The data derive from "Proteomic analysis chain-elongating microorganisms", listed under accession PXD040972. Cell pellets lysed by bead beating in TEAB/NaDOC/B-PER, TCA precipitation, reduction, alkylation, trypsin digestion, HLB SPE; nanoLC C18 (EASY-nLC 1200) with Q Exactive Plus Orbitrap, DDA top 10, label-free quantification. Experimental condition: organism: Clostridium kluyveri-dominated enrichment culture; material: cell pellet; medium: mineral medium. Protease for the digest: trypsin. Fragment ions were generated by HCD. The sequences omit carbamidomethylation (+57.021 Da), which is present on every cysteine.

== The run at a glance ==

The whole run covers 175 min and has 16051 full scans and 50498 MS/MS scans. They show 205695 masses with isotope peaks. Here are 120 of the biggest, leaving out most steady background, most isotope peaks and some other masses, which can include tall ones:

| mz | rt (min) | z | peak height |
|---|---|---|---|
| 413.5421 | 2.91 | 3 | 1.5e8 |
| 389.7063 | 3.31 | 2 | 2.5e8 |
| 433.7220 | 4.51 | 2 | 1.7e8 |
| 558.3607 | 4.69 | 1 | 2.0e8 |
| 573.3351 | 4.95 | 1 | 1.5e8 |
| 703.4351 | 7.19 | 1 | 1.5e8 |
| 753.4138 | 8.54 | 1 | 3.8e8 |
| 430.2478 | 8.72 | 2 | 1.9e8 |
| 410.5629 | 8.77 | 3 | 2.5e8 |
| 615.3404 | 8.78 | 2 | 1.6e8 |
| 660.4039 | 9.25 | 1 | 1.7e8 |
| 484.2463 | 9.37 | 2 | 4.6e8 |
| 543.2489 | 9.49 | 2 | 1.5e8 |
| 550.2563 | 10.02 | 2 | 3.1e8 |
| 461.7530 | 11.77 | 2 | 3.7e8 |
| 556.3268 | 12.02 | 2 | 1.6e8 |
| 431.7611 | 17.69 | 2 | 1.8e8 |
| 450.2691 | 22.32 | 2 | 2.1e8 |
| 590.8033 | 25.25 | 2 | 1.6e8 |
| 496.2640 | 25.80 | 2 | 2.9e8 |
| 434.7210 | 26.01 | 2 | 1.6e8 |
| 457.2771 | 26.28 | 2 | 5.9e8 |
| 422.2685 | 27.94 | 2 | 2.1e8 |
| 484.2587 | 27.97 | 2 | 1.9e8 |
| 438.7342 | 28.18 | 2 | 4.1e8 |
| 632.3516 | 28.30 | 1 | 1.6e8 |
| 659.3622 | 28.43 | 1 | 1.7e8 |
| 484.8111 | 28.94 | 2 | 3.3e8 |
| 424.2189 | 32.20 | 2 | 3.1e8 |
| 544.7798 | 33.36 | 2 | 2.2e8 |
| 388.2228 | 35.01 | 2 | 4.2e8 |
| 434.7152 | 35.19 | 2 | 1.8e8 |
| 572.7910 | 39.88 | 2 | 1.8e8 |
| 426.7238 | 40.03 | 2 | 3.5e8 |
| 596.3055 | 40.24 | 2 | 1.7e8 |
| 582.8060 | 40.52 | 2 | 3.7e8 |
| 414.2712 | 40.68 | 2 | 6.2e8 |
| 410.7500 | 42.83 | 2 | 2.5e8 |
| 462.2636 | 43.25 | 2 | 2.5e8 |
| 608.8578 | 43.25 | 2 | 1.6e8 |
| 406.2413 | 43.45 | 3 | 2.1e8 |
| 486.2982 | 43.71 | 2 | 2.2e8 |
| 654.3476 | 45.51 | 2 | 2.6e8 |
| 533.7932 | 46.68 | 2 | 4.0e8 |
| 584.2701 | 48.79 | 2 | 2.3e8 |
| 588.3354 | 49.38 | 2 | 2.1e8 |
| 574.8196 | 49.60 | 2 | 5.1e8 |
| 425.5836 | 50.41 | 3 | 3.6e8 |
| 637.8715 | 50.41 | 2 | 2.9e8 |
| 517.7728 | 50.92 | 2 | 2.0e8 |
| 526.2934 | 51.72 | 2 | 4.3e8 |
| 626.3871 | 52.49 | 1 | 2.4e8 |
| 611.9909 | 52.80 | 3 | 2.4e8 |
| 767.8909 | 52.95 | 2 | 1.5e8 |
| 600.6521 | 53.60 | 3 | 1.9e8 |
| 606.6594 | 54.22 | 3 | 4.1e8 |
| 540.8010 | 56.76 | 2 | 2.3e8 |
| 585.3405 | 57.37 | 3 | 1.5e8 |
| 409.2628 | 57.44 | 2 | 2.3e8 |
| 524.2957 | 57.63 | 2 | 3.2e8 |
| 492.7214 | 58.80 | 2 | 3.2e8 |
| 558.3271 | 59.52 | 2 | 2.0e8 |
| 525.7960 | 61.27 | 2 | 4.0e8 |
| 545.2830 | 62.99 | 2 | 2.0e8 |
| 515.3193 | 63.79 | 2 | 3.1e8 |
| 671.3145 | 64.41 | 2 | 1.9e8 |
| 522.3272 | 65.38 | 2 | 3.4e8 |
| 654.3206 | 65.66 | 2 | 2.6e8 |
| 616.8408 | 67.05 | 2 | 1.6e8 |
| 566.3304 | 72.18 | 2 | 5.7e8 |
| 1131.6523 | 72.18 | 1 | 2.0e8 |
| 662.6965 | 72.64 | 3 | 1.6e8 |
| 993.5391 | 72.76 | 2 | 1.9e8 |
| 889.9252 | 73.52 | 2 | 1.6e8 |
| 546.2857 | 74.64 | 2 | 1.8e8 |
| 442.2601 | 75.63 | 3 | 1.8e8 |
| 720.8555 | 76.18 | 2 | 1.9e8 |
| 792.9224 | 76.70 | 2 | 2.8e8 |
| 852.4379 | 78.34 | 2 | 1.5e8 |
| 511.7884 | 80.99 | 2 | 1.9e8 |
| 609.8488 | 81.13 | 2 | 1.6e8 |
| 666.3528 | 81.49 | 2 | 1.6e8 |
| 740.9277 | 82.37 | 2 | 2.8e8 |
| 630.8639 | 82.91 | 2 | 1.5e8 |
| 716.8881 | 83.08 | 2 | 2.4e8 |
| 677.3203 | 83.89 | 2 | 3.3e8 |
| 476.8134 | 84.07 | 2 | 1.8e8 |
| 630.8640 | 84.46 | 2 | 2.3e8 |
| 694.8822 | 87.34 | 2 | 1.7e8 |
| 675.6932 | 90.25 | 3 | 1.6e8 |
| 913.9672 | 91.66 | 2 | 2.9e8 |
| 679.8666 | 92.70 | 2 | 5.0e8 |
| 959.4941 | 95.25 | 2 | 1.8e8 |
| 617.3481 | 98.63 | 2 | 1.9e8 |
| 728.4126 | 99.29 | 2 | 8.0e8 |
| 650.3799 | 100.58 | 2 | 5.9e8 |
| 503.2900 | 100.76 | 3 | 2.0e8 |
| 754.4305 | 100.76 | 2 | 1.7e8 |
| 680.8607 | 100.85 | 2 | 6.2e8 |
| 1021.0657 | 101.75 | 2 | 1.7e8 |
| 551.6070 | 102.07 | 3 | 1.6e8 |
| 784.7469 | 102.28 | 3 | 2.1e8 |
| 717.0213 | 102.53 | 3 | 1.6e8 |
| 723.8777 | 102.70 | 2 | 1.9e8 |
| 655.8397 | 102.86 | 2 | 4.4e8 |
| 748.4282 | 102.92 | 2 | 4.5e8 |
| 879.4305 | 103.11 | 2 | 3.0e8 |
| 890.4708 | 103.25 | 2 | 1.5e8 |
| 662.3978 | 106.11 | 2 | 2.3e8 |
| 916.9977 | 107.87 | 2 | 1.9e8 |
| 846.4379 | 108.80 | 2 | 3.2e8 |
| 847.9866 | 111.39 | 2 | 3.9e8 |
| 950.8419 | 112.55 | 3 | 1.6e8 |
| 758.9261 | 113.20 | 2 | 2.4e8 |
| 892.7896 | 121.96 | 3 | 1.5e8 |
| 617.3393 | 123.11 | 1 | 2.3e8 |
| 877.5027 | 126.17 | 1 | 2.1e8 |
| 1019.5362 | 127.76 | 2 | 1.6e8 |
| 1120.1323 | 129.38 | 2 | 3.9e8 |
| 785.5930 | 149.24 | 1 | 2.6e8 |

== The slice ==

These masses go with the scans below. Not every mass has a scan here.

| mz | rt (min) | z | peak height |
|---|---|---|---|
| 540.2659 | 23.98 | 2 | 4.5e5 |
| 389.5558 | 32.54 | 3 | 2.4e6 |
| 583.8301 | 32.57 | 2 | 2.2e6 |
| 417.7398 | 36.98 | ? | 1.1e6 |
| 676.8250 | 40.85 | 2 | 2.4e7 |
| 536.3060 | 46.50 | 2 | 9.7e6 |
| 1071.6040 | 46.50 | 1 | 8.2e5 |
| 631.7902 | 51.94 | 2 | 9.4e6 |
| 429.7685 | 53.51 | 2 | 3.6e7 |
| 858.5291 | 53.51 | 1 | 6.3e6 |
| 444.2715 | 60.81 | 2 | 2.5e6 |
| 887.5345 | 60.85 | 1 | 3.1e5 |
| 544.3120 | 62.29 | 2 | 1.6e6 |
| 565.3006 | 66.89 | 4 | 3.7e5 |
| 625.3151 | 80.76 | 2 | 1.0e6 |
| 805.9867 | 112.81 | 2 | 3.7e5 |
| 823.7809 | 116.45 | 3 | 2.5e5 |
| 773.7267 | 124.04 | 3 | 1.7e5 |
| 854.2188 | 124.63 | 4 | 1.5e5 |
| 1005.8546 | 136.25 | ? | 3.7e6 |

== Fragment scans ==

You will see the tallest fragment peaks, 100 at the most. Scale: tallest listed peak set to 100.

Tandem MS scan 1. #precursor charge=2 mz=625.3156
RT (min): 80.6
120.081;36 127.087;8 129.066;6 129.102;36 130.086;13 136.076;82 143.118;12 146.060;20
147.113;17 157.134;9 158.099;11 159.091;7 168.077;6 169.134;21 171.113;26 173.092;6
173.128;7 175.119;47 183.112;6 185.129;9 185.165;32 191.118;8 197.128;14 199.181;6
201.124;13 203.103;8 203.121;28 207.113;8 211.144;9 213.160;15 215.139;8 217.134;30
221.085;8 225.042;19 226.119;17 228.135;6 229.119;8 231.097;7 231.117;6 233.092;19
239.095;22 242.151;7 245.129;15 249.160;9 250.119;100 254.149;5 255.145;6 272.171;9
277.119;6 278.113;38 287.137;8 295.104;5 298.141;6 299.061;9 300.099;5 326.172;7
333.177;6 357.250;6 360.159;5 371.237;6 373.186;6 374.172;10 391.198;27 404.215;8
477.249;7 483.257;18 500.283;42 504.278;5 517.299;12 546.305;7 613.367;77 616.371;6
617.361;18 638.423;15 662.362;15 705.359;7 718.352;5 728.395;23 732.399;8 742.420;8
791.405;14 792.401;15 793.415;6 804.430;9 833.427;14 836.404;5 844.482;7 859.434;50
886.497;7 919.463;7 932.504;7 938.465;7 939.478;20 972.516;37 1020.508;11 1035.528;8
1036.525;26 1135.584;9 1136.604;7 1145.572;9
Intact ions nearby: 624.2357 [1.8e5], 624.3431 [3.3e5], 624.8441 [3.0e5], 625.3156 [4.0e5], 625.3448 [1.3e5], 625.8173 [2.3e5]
Plausible peptides:
1. NYIMDIPVER (very high, 99%)
Peak labels: 175.119 (y1); 500.283 (y4); 613.367 (y5); 728.395 (y6); 859.434 (y7); 972.516 (y8); 1135.584 (y9); 278.113 (b2); 391.198 (b3); 287.137 (y2-NH3); 483.257 (y4-NH3); 373.186 (b3-H2O); 374.172 (b3-NH3); 250.119 (a2); 326.172 (int DIP); 360.159 (int IMD); 136.076 (immonium Y)

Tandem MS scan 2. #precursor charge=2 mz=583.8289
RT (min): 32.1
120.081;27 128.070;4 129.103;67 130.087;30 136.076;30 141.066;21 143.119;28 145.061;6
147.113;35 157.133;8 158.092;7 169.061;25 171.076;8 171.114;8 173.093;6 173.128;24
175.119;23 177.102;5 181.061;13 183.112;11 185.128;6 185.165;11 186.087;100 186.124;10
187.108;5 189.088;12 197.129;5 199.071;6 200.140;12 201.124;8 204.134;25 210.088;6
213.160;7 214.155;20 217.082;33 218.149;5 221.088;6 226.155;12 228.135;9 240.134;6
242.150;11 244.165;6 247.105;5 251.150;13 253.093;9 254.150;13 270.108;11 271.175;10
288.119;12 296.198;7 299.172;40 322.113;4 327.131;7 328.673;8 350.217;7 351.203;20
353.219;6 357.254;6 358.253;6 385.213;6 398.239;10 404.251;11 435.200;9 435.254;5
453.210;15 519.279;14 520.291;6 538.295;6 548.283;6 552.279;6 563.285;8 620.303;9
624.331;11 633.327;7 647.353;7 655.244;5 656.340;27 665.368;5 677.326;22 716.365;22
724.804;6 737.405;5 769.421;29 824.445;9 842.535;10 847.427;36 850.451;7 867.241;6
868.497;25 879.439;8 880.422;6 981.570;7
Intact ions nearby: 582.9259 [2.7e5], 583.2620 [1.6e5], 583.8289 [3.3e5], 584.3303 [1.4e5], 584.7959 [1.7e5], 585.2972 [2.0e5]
Plausible peptides:
1. ANIVIHDSIGK (very high, 99%)
Peak labels: 147.113 (y1); 204.134 (y2); 404.251 (y4); 519.279 (y5); 656.340 (y6); 328.673 (y6^2+); 769.421 (y7); 385.213 (y7^2+); 868.497 (y8); 981.570 (y9); 186.087 (b2); 299.172 (b3); 398.239 (b4); 850.451 (b8); 129.103 (y1-H2O); 130.087 (y1-NH3); 186.124 (y2-H2O); 187.108 (y2-NH3); 169.061 (b2-NH3); 158.092 (a2); 271.175 (a3); 350.217 (int VIH); 453.210 (int IHDS)

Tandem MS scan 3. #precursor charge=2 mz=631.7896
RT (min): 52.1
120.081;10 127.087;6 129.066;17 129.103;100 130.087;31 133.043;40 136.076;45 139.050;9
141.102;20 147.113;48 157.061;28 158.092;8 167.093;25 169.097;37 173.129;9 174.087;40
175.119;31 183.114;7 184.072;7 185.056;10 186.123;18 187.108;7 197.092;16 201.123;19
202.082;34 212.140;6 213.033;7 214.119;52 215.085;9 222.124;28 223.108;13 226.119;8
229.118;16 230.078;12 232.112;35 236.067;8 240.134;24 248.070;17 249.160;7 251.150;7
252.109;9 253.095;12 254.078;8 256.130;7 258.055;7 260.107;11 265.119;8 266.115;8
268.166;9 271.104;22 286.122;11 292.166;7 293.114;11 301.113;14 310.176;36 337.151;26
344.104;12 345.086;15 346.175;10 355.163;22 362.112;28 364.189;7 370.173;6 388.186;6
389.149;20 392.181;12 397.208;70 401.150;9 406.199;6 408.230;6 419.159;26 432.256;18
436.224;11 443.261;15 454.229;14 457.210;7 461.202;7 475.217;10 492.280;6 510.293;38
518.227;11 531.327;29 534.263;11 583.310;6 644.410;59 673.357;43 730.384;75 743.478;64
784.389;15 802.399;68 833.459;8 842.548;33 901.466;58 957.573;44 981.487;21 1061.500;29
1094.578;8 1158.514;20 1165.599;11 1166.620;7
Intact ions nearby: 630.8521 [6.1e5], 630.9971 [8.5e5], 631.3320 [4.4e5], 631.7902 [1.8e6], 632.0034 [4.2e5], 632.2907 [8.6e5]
Plausible peptides: unknown

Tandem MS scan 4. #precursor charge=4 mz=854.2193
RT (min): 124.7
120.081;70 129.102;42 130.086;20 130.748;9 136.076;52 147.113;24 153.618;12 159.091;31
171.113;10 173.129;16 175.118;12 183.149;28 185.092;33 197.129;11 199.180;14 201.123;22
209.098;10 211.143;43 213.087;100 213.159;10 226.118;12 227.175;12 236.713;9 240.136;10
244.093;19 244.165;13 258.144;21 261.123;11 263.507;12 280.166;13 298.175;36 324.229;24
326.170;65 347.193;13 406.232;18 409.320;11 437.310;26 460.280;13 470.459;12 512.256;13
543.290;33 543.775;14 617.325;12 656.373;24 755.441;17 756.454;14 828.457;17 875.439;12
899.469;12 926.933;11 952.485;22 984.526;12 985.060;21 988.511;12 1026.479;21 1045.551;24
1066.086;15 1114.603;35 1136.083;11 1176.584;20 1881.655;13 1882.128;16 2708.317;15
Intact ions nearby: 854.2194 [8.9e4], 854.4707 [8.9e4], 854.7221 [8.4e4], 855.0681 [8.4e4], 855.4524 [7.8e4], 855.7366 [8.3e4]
Plausible peptides:
1. IPLILDNTFGTPYLVRPIEYGADVVIHSATK selected as M+1 (high, 85%)
2. something unlisted (very low, 15%)
Peak labels: 147.113 (y1); 406.232 (y4); 543.290 (y5); 656.373 (y6); 755.441 (y7); 1066.086 (y19^2+); 1114.603 (y20^2+); 211.143 (b2); 324.229 (b3); 437.310 (b4); 129.102 (y1-H2O); 130.086 (y1-NH3); 183.149 (a2); 409.320 (a4); 244.093 (int GAD); 120.081 (immonium F); 136.076 (immonium Y)

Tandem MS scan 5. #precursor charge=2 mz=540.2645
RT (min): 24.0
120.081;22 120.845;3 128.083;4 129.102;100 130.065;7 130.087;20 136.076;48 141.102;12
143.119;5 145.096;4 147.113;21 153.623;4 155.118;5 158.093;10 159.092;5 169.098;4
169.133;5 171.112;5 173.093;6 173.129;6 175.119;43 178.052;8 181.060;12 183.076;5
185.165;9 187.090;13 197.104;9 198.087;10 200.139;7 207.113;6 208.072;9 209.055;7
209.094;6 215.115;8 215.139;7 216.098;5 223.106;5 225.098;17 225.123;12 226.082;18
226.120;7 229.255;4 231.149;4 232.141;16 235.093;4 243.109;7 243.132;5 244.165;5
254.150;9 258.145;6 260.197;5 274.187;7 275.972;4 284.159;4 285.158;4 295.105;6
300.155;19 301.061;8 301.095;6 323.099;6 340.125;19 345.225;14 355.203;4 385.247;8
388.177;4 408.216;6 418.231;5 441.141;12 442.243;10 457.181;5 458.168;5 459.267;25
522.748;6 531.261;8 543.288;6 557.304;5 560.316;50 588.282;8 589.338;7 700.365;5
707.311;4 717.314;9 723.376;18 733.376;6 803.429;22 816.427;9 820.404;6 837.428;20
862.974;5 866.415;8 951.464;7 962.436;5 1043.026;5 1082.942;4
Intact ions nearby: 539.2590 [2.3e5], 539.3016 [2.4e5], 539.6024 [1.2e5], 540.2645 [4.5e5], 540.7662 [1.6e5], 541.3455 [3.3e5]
Plausible peptides:
1. QNNYTNLGR (very high, 99%)
Peak labels: 175.119 (y1); 232.141 (y2); 345.225 (y3); 459.267 (y4); 560.316 (y5); 723.376 (y6); 837.428 (y7); 951.464 (y8); 243.109 (b2); 158.093 (y1-NH3); 442.243 (y4-NH3); 543.288 (y5-NH3); 225.098 (b2-H2O); 226.082 (b2-NH3); 340.125 (b3-NH3); 215.115 (a2); 531.261 (p-H2O^2+); 285.158 (int NLG); 136.076 (immonium Y)

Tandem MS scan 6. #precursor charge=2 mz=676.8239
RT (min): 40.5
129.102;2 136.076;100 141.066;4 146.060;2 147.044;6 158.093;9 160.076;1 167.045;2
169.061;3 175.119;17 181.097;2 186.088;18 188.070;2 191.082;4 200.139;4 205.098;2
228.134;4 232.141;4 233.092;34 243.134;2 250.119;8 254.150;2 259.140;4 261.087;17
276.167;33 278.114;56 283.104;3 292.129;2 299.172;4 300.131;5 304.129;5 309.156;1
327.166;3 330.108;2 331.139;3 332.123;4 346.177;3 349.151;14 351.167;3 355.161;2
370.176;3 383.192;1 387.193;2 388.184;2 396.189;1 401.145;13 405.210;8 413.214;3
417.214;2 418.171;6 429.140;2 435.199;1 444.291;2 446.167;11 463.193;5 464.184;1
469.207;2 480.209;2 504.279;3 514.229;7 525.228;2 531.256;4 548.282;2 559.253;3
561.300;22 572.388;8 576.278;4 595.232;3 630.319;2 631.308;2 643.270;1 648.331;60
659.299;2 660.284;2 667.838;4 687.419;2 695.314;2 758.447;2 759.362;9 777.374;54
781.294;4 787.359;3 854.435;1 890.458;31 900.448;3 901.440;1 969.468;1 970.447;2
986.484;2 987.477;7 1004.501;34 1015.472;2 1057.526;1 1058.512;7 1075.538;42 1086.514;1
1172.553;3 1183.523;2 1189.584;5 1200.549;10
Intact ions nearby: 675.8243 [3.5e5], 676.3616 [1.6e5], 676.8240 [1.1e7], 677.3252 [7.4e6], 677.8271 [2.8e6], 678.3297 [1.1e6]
Plausible peptides:
1. YNANLESGVETR (very high, 99%)
Peak labels: 175.119 (y1); 276.167 (y2); 405.210 (y3); 504.279 (y4); 561.300 (y5); 648.331 (y6); 777.374 (y7); 890.458 (y8); 1004.501 (y9); 1075.538 (y10); 1189.584 (y11); 278.114 (b2); 349.151 (b3); 463.193 (b4); 576.278 (b5); 158.093 (y1-NH3); 259.140 (y2-NH3); 388.184 (y3-NH3); 630.319 (y6-H2O); 631.308 (y6-NH3); 759.362 (y7-H2O); 986.484 (y9-H2O); 987.477 (y9-NH3); 1057.526 (y10-H2O); 1058.512 (y10-NH3); 1172.553 (y11-NH3); 261.087 (b2-NH3); 331.139 (b3-H2O); 332.123 (b3-NH3); 446.167 (b4-NH3); 559.253 (b5-NH3); 250.119 (a2); 435.199 (a4); 548.282 (a5); 186.088 (int NA); 200.139 (int NL-CO); 228.134 (int NL); 243.134 (int LE); 299.172 (int ANL); 300.131 (int NAN); 413.214 (int NANL); 136.076 (immonium Y)

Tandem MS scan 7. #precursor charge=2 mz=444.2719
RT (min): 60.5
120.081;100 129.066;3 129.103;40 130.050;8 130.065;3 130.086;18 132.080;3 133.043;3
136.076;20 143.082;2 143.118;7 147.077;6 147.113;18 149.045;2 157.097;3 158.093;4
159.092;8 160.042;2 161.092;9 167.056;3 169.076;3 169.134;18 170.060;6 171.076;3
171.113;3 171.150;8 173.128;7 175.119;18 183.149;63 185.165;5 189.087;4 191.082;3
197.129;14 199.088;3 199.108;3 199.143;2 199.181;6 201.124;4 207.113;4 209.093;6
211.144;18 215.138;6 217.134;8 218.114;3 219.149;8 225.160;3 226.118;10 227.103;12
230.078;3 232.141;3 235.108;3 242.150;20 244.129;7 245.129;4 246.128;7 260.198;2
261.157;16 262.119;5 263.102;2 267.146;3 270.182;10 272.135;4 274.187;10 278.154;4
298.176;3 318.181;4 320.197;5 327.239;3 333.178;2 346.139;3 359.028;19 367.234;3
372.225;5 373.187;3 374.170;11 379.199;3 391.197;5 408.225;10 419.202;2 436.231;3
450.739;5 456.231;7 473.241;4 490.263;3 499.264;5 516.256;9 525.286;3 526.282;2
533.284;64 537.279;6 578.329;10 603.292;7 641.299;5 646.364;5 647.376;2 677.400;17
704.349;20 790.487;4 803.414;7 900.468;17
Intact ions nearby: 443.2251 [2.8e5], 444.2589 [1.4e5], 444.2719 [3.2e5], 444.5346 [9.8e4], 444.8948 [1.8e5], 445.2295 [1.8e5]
Plausible peptides:
1. PIVGLFNK (very high, 99%)
Peak labels: 147.113 (y1); 261.157 (y2); 408.225 (y3); 578.329 (y5); 677.400 (y6); 790.487 (y7); 211.144 (b2); 367.234 (b4); 129.103 (y1-H2O); 130.086 (y1-NH3); 244.129 (y2-NH3); 391.197 (y3-NH3); 183.149 (a2); 270.182 (int IVG); 318.181 (int GLF); 120.081 (immonium F)

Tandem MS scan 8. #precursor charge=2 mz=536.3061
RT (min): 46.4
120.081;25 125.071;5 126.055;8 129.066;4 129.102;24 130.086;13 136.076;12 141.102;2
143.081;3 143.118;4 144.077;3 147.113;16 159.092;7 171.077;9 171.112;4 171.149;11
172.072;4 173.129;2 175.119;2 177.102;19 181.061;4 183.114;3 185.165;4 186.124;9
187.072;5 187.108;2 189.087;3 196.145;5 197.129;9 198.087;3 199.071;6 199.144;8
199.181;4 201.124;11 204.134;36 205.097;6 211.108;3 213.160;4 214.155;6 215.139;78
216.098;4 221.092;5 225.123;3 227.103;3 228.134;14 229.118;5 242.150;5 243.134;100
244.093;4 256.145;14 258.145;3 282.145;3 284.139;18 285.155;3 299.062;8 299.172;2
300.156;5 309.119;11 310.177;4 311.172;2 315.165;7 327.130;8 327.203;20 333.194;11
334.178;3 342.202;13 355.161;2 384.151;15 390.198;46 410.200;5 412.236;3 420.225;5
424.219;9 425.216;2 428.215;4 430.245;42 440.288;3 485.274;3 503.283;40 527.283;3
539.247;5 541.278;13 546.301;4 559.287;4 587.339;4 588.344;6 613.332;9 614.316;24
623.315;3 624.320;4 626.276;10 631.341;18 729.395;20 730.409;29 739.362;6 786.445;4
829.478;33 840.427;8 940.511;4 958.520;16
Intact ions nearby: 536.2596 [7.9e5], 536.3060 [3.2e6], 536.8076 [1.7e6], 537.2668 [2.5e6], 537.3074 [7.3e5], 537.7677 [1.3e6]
Plausible peptides:
1. IEVVQIGEGK (very high, 99%)
Peak labels: 147.113 (y1); 204.134 (y2); 390.198 (y4); 503.283 (y5); 631.341 (y6); 730.409 (y7); 829.478 (y8); 958.520 (y9); 243.134 (b2); 342.202 (b3); 129.102 (y1-H2O); 130.086 (y1-NH3); 186.124 (y2-H2O); 187.108 (y2-NH3); 315.165 (y3-H2O); 485.274 (y5-H2O); 613.332 (y6-H2O); 614.316 (y6-NH3); 940.511 (y9-H2O); 225.123 (b2-H2O); 215.139 (a2); 143.118 (int IG-CO); 171.112 (int IG); 171.149 (int VV-CO); 187.072 (int GE); 199.144 (int VV); 201.124 (int EV-CO); 211.108 (int EV-H2O); 214.155 (int QI-CO); 228.134 (int VQ); 229.118 (int EV); 242.150 (int QI); 244.093 (int GEG); 282.145 (int IGE-H2O); 299.172 (int QIG); 300.156 (int IGE); 327.203 (int VVQ); 428.215 (int QIGE); 440.288 (int VVQI)

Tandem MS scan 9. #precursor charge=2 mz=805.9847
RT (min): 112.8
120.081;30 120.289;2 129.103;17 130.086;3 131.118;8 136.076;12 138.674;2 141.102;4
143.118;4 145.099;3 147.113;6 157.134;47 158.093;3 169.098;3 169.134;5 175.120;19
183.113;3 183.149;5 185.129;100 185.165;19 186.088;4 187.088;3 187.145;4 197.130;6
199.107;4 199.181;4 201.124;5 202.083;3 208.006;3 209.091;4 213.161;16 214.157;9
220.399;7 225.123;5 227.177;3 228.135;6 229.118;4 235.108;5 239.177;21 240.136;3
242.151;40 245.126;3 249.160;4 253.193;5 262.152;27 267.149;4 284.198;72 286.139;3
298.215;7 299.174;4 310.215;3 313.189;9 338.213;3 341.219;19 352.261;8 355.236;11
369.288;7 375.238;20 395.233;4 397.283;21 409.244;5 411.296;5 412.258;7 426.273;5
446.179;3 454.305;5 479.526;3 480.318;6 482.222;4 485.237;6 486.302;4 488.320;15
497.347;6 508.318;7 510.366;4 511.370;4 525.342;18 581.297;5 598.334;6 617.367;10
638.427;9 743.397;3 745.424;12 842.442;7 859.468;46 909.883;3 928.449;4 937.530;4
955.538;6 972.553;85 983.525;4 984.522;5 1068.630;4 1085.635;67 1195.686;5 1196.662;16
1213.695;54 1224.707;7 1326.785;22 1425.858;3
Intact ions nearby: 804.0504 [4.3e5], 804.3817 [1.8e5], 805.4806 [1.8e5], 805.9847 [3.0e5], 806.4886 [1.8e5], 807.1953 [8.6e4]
Plausible peptides:
1. ALVLQIINQEIISR selected as M+1 (very high, 99%)
Peak labels: 175.120 (y1); 262.152 (y2); 375.238 (y3); 488.320 (y4); 617.367 (y5); 745.424 (y6); 859.468 (y7); 972.553 (y8); 1085.635 (y9); 1213.695 (y10); 1326.785 (y11); 1425.858 (y12); 185.129 (b2); 284.198 (b3); 397.283 (b4); 525.342 (b5); 638.427 (b6); 158.093 (y1-NH3); 245.126 (y2-NH3); 842.442 (y7-NH3); 1195.686 (y10-H2O); 1196.662 (y10-NH3); 508.318 (b5-NH3); 157.134 (a2); 369.288 (a4); 497.347 (a5); 183.113 (int IS-H2O); 185.165 (int LV-CO); 199.181 (int II-CO); 201.124 (int IS); 213.161 (int LV); 214.157 (int LQ-CO); 227.177 (int II); 228.135 (int IN); 242.151 (int LQ); 341.219 (int VLQ); 355.236 (int LQI); 454.305 (int LVLQ); 485.237 (int INQE)

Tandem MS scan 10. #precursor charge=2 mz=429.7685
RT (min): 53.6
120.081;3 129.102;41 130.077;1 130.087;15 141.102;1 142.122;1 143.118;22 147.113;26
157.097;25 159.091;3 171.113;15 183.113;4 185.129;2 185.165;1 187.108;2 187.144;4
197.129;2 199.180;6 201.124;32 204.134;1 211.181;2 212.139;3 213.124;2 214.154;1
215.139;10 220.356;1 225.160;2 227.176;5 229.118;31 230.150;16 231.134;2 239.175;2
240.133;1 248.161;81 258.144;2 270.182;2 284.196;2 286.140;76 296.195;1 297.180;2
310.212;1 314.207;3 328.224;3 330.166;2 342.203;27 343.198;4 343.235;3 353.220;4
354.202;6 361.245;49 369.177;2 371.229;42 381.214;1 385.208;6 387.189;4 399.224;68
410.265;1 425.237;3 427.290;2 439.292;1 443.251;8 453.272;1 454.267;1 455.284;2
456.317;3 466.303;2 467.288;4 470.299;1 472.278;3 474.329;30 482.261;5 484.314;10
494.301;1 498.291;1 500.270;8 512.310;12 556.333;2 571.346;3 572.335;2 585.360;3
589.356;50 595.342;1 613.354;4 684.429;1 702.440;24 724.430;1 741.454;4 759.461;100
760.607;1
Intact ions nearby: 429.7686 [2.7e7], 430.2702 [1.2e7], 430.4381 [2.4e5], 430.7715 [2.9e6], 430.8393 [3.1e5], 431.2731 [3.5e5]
Plausible peptides:
1. VGIDIITK (very high, 99%)
Peak labels: 147.113 (y1); 248.161 (y2); 361.245 (y3); 474.329 (y4); 589.356 (y5); 702.440 (y6); 759.461 (y7); 157.097 (b2); 270.182 (b3); 385.208 (b4); 498.291 (b5); 130.087 (y1-NH3); 230.150 (y2-H2O); 231.134 (y2-NH3); 343.235 (y3-H2O); 456.317 (y4-H2O); 571.346 (y5-H2O); 572.335 (y5-NH3); 684.429 (y6-H2O); 741.454 (y7-H2O); 371.229 (y7-H2O^2+); 129.102 (a2); 470.299 (a5); 143.118 (int GI-CO); 171.113 (int GI); 187.144 (int IT-CO); 197.129 (int IT-H2O); 199.180 (int II-CO); 201.124 (int ID-CO); 215.139 (int IT); 227.176 (int II); 229.118 (int ID); 286.140 (int GID); 310.212 (int IIT-H2O); 328.224 (int IIT); 342.203 (int IDI); 399.224 (int GIDI); 443.251 (int DIIT); 455.284 (int IDII)

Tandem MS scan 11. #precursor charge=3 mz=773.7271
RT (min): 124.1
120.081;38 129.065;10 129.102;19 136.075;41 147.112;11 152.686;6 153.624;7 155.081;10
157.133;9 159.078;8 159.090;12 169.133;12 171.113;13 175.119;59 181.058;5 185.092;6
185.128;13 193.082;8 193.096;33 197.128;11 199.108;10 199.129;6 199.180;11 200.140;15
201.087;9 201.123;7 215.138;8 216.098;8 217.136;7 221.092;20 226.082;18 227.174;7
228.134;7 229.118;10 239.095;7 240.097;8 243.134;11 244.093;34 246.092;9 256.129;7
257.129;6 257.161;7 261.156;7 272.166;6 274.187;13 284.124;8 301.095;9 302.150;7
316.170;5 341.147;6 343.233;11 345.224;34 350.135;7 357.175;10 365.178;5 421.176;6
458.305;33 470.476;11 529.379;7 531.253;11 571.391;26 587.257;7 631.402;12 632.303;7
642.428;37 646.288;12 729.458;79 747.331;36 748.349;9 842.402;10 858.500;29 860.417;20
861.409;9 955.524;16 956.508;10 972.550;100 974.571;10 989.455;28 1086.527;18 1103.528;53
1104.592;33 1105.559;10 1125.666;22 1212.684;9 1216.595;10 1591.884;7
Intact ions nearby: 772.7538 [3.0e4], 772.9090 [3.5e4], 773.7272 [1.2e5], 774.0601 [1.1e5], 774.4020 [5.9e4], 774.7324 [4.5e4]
Plausible peptides:
1. TPGFTGADLENLMNESALLAVR (very high, 99%)
Peak labels: 175.119 (y1); 274.187 (y2); 345.224 (y3); 458.305 (y4); 571.391 (y5); 642.428 (y6); 729.458 (y7); 858.500 (y8); 972.550 (y9); 199.108 (b2); 256.129 (b3); 632.303 (b7); 747.331 (b8); 860.417 (b9); 989.455 (b10); 1216.595 (b12); 257.161 (y2-NH3); 955.524 (y9-NH3); 842.402 (b9-H2O); 171.113 (a2); 228.134 (a3); 129.065 (int GA); 155.081 (int PG); 157.133 (int AL-CO); 159.078 (int TG); 185.128 (int AL); 199.180 (int LL-CO); 201.123 (int DL-CO); 215.138 (int LE-CO); 216.098 (int EN-CO); 226.082 (int EN-H2O); 227.174 (int LL); 229.118 (int DL); 243.134 (int LE); 244.093 (int EN); 246.092 (int MN); 302.150 (int PGF); 357.175 (int LEN); 531.253 (int PGFTGA); 120.081 (immonium F)

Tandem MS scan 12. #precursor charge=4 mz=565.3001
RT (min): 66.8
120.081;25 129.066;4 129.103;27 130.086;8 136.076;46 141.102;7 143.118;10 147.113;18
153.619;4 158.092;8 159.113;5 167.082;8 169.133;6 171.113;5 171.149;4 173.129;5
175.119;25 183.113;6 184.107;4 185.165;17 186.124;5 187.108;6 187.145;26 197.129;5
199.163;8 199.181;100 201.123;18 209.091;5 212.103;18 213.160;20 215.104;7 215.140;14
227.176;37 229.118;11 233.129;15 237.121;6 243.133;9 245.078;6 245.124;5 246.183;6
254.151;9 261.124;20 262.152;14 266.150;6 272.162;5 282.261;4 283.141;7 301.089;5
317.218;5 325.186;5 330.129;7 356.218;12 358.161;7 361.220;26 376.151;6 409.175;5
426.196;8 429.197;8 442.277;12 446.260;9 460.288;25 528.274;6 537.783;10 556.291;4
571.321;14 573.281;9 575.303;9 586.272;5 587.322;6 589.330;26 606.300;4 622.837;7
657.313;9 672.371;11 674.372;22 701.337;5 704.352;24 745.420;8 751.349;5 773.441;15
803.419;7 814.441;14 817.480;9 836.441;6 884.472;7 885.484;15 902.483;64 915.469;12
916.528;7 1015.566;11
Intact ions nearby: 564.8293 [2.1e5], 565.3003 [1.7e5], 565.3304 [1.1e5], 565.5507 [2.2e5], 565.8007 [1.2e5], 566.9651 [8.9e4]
Plausible peptides:
1. VRD(+14.02)SVKDPYVAPNVDEVVSR (low, 50%)
2. VR(+14.02)DSVKDPYVAPNVDEVVSR (very low, 15%)
3. VRDSVKD(+14.02)PYVAPNVDEVVSR (very low, 15%)
4. something unlisted (very low, 20%)
Peak labels, assuming the first: 175.119 (y1); 262.152 (y2); 361.220 (y3); 460.288 (y4); 589.330 (y5); 704.352 (y6); 803.419 (y7); 571.321 (b5); 814.441 (b7); 537.783 (b9^2+); 587.322 (b10^2+); 622.837 (b11^2+); 158.092 (y1-NH3); 245.124 (y2-NH3); 442.277 (y4-H2O); 184.107 (b3-H2O^2+); 283.141 (int APN); 376.151 (int DPY); 426.196 (int PNVD); 136.076 (immonium Y)

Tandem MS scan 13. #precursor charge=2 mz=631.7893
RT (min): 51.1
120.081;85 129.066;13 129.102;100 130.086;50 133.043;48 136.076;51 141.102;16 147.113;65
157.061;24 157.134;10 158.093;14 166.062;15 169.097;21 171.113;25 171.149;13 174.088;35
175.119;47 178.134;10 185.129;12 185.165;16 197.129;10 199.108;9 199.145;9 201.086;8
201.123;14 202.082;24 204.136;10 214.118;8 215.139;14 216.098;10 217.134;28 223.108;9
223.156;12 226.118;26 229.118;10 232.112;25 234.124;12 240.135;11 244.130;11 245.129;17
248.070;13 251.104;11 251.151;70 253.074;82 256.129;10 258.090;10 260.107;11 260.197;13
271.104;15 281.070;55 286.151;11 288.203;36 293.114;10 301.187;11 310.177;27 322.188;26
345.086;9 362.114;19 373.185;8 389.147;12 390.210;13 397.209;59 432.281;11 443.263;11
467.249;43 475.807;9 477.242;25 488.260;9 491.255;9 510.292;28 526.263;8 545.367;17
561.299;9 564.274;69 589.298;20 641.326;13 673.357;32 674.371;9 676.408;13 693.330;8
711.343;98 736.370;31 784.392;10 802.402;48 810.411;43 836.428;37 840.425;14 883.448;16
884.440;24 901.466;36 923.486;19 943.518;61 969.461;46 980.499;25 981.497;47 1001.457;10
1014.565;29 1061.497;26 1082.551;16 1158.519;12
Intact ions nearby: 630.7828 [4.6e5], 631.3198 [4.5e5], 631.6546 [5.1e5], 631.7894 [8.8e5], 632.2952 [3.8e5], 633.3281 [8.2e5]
Plausible peptides: no reliable match

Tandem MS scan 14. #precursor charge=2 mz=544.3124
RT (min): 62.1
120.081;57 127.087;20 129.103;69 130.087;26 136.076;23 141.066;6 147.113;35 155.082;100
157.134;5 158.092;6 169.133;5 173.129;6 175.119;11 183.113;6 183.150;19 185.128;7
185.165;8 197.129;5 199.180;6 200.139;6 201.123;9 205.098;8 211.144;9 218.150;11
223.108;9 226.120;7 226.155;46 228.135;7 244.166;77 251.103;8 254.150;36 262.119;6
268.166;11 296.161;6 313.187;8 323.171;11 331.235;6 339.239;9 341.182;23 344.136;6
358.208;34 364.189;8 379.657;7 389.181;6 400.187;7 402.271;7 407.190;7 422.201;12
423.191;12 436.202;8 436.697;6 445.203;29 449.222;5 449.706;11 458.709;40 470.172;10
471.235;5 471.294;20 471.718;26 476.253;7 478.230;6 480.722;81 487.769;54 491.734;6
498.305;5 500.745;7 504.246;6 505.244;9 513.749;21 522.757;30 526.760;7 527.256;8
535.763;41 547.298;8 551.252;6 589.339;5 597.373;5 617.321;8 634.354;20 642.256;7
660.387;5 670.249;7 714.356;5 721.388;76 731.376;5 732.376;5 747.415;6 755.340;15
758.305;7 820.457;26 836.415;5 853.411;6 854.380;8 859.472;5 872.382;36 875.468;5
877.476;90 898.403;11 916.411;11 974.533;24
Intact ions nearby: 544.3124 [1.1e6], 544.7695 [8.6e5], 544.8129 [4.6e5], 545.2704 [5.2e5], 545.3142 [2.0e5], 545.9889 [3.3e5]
Plausible peptides:
1. IPGVSYLNPK (very high, 99%)
Peak labels: 147.113 (y1); 244.166 (y2); 358.208 (y3); 471.294 (y4); 634.354 (y5); 721.388 (y6); 820.457 (y7); 877.476 (y8); 974.533 (y9); 487.769 (y9^2+); 211.144 (b2); 268.166 (b3); 129.103 (y1-H2O); 130.087 (y1-NH3); 226.155 (y2-H2O); 341.182 (y3-NH3); 859.472 (y8-H2O); 183.150 (a2); 254.150 (int PGV); 364.189 (int SYL); 407.190 (int GVSY); 478.230 (int SYLN); 504.246 (int PGVSY); 136.076 (immonium Y)

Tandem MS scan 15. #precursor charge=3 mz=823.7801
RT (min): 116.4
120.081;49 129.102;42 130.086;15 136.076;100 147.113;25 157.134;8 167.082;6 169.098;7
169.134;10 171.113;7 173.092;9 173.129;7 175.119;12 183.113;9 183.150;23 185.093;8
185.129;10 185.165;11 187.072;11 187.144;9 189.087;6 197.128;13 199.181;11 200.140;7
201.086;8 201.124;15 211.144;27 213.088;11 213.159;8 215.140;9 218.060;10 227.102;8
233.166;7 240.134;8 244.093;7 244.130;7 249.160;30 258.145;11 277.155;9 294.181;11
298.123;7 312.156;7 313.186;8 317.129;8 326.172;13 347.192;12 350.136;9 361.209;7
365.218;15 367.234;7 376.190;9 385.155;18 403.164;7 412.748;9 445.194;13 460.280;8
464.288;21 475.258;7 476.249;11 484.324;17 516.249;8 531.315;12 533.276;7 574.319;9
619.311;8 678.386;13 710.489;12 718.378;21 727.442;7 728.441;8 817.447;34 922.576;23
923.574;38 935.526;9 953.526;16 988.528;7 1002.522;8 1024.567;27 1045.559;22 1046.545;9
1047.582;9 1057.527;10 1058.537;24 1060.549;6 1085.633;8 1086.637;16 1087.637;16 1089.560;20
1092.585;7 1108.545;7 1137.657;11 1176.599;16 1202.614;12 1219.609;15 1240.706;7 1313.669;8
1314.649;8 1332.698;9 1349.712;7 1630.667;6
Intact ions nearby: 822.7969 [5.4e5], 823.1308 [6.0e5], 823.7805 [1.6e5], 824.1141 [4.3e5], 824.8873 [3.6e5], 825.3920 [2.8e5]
Plausible peptides:
1. DKFDIVVPSMSILAEPPVAVVDK (very high, 99%)
Peak labels: 147.113 (y1); 361.209 (y3); 460.280 (y4); 531.315 (y5); 727.442 (y7); 412.748 (y8^2+); 953.526 (y9); 1024.567 (y10); 1137.657 (y11); 244.130 (b2); 619.311 (b5); 718.378 (b6); 817.447 (b7); 1219.609 (b11); 1332.698 (b12); 129.102 (y1-H2O); 130.086 (y1-NH3); 935.526 (y9-H2O); 227.102 (b2-NH3); 1046.545 (b20-NH3^2+); 294.181 (int PPV); 365.218 (int PPVA); 367.234 (int PVAV); 376.190 (int FDI); 403.164 (int PSMS); 464.288 (int PPVAV); 475.258 (int FDIV); 516.249 (int PSMSI); 120.081 (immonium F)

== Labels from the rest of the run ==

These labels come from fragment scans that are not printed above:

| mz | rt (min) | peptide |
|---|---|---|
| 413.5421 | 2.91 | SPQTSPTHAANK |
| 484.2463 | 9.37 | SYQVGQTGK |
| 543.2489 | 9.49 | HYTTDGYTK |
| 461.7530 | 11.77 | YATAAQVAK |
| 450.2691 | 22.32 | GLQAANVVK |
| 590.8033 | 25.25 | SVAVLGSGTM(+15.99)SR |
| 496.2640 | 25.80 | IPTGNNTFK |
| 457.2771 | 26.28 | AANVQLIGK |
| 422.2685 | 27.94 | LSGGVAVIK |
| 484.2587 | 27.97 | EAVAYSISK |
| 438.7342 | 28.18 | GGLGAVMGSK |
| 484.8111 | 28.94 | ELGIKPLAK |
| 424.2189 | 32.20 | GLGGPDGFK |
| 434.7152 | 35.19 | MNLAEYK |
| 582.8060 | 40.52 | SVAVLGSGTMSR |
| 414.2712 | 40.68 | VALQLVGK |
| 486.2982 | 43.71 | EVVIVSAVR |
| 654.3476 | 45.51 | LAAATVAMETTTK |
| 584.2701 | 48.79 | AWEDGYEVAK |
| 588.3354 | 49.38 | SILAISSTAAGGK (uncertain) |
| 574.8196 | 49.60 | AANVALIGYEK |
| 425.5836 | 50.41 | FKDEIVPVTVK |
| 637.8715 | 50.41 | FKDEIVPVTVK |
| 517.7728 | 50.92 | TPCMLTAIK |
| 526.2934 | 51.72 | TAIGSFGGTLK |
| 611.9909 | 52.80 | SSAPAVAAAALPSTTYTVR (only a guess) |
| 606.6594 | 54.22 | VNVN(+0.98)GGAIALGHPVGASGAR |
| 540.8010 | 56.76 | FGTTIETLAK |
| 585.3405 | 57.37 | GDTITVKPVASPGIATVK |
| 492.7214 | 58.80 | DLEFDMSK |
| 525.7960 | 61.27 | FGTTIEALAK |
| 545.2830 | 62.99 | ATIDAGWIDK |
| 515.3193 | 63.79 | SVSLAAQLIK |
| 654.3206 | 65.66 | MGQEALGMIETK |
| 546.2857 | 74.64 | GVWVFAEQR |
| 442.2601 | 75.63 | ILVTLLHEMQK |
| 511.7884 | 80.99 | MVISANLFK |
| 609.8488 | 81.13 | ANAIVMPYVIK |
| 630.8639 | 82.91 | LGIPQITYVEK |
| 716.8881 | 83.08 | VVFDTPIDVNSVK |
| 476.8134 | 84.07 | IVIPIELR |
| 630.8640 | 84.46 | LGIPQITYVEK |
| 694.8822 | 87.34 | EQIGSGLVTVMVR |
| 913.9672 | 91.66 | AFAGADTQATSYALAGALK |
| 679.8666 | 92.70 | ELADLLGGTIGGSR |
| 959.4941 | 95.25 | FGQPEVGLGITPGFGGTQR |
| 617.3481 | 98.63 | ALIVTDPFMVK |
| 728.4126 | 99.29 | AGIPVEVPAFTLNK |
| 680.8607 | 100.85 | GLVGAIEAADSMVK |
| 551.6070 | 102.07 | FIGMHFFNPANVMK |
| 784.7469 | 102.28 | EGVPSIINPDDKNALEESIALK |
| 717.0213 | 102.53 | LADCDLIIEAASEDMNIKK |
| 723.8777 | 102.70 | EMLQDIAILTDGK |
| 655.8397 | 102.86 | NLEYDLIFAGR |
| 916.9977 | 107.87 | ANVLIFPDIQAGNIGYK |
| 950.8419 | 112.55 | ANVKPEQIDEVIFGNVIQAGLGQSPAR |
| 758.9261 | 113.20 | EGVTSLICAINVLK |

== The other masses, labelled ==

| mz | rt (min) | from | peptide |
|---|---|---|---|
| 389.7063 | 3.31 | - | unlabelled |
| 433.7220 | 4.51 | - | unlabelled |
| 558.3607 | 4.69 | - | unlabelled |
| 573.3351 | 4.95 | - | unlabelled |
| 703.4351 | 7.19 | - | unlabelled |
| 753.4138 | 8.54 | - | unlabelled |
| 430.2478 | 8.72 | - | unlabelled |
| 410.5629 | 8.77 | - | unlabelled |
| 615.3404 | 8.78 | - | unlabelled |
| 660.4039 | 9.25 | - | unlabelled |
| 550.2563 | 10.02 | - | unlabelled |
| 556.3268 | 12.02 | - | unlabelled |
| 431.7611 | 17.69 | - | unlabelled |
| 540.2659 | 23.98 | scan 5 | QNNYTNLGR |
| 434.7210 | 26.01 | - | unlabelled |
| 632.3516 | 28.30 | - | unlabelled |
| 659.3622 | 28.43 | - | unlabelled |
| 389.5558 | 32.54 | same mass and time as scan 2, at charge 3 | ANIVIHDSIGK |
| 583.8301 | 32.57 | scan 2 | ANIVIHDSIGK |
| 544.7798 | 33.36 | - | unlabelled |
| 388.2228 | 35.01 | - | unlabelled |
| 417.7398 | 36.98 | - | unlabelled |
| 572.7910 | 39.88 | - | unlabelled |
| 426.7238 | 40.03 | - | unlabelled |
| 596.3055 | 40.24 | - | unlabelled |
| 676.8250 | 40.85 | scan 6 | YNANLESGVETR |
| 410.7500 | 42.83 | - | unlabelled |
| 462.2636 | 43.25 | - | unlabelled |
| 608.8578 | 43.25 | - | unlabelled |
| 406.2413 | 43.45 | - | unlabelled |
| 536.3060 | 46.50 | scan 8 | IEVVQIGEGK |
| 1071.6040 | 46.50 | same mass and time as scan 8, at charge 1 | IEVVQIGEGK |
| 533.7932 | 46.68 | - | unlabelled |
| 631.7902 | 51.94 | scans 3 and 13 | unlabelled |
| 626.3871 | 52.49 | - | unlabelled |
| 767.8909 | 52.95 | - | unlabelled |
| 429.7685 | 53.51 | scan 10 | VGIDIITK |
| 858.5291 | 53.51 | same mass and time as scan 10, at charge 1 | VGIDIITK |
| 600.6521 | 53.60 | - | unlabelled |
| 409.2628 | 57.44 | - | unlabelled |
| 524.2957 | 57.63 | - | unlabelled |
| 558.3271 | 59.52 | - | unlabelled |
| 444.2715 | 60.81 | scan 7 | PIVGLFNK |
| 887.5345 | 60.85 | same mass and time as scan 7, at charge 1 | PIVGLFNK |
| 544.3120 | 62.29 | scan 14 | IPGVSYLNPK |
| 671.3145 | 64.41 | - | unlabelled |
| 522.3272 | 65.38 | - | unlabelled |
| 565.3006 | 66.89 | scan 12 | VRD(+14.02)SVKDPYVAPNVDEVVSR (site uncertain) |
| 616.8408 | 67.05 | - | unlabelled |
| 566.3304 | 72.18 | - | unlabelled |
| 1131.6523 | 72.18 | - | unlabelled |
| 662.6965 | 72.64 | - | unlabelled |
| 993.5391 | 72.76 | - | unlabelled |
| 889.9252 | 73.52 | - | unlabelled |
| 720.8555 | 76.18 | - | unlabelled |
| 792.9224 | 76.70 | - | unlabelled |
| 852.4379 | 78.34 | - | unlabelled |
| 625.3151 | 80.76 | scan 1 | NYIMDIPVER |
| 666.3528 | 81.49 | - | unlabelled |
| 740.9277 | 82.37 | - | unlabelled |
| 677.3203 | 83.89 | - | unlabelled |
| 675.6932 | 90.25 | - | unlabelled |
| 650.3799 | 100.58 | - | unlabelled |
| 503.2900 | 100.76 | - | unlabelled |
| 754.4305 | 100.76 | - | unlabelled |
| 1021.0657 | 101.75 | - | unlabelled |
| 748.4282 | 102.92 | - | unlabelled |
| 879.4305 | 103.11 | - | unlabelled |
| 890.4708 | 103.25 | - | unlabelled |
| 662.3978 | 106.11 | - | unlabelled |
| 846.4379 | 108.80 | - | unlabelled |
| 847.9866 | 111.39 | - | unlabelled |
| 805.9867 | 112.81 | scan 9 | ALVLQIINQEIISR selected as M+1 |
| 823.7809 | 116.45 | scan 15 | DKFDIVVPSMSILAEPPVAVVDK |
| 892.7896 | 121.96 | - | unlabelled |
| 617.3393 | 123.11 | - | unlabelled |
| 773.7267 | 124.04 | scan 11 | TPGFTGADLENLMNESALLAVR |
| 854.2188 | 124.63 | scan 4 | IPLILDNTFGTPYLVRPIEYGADVVIHSATK selected as M+1 |
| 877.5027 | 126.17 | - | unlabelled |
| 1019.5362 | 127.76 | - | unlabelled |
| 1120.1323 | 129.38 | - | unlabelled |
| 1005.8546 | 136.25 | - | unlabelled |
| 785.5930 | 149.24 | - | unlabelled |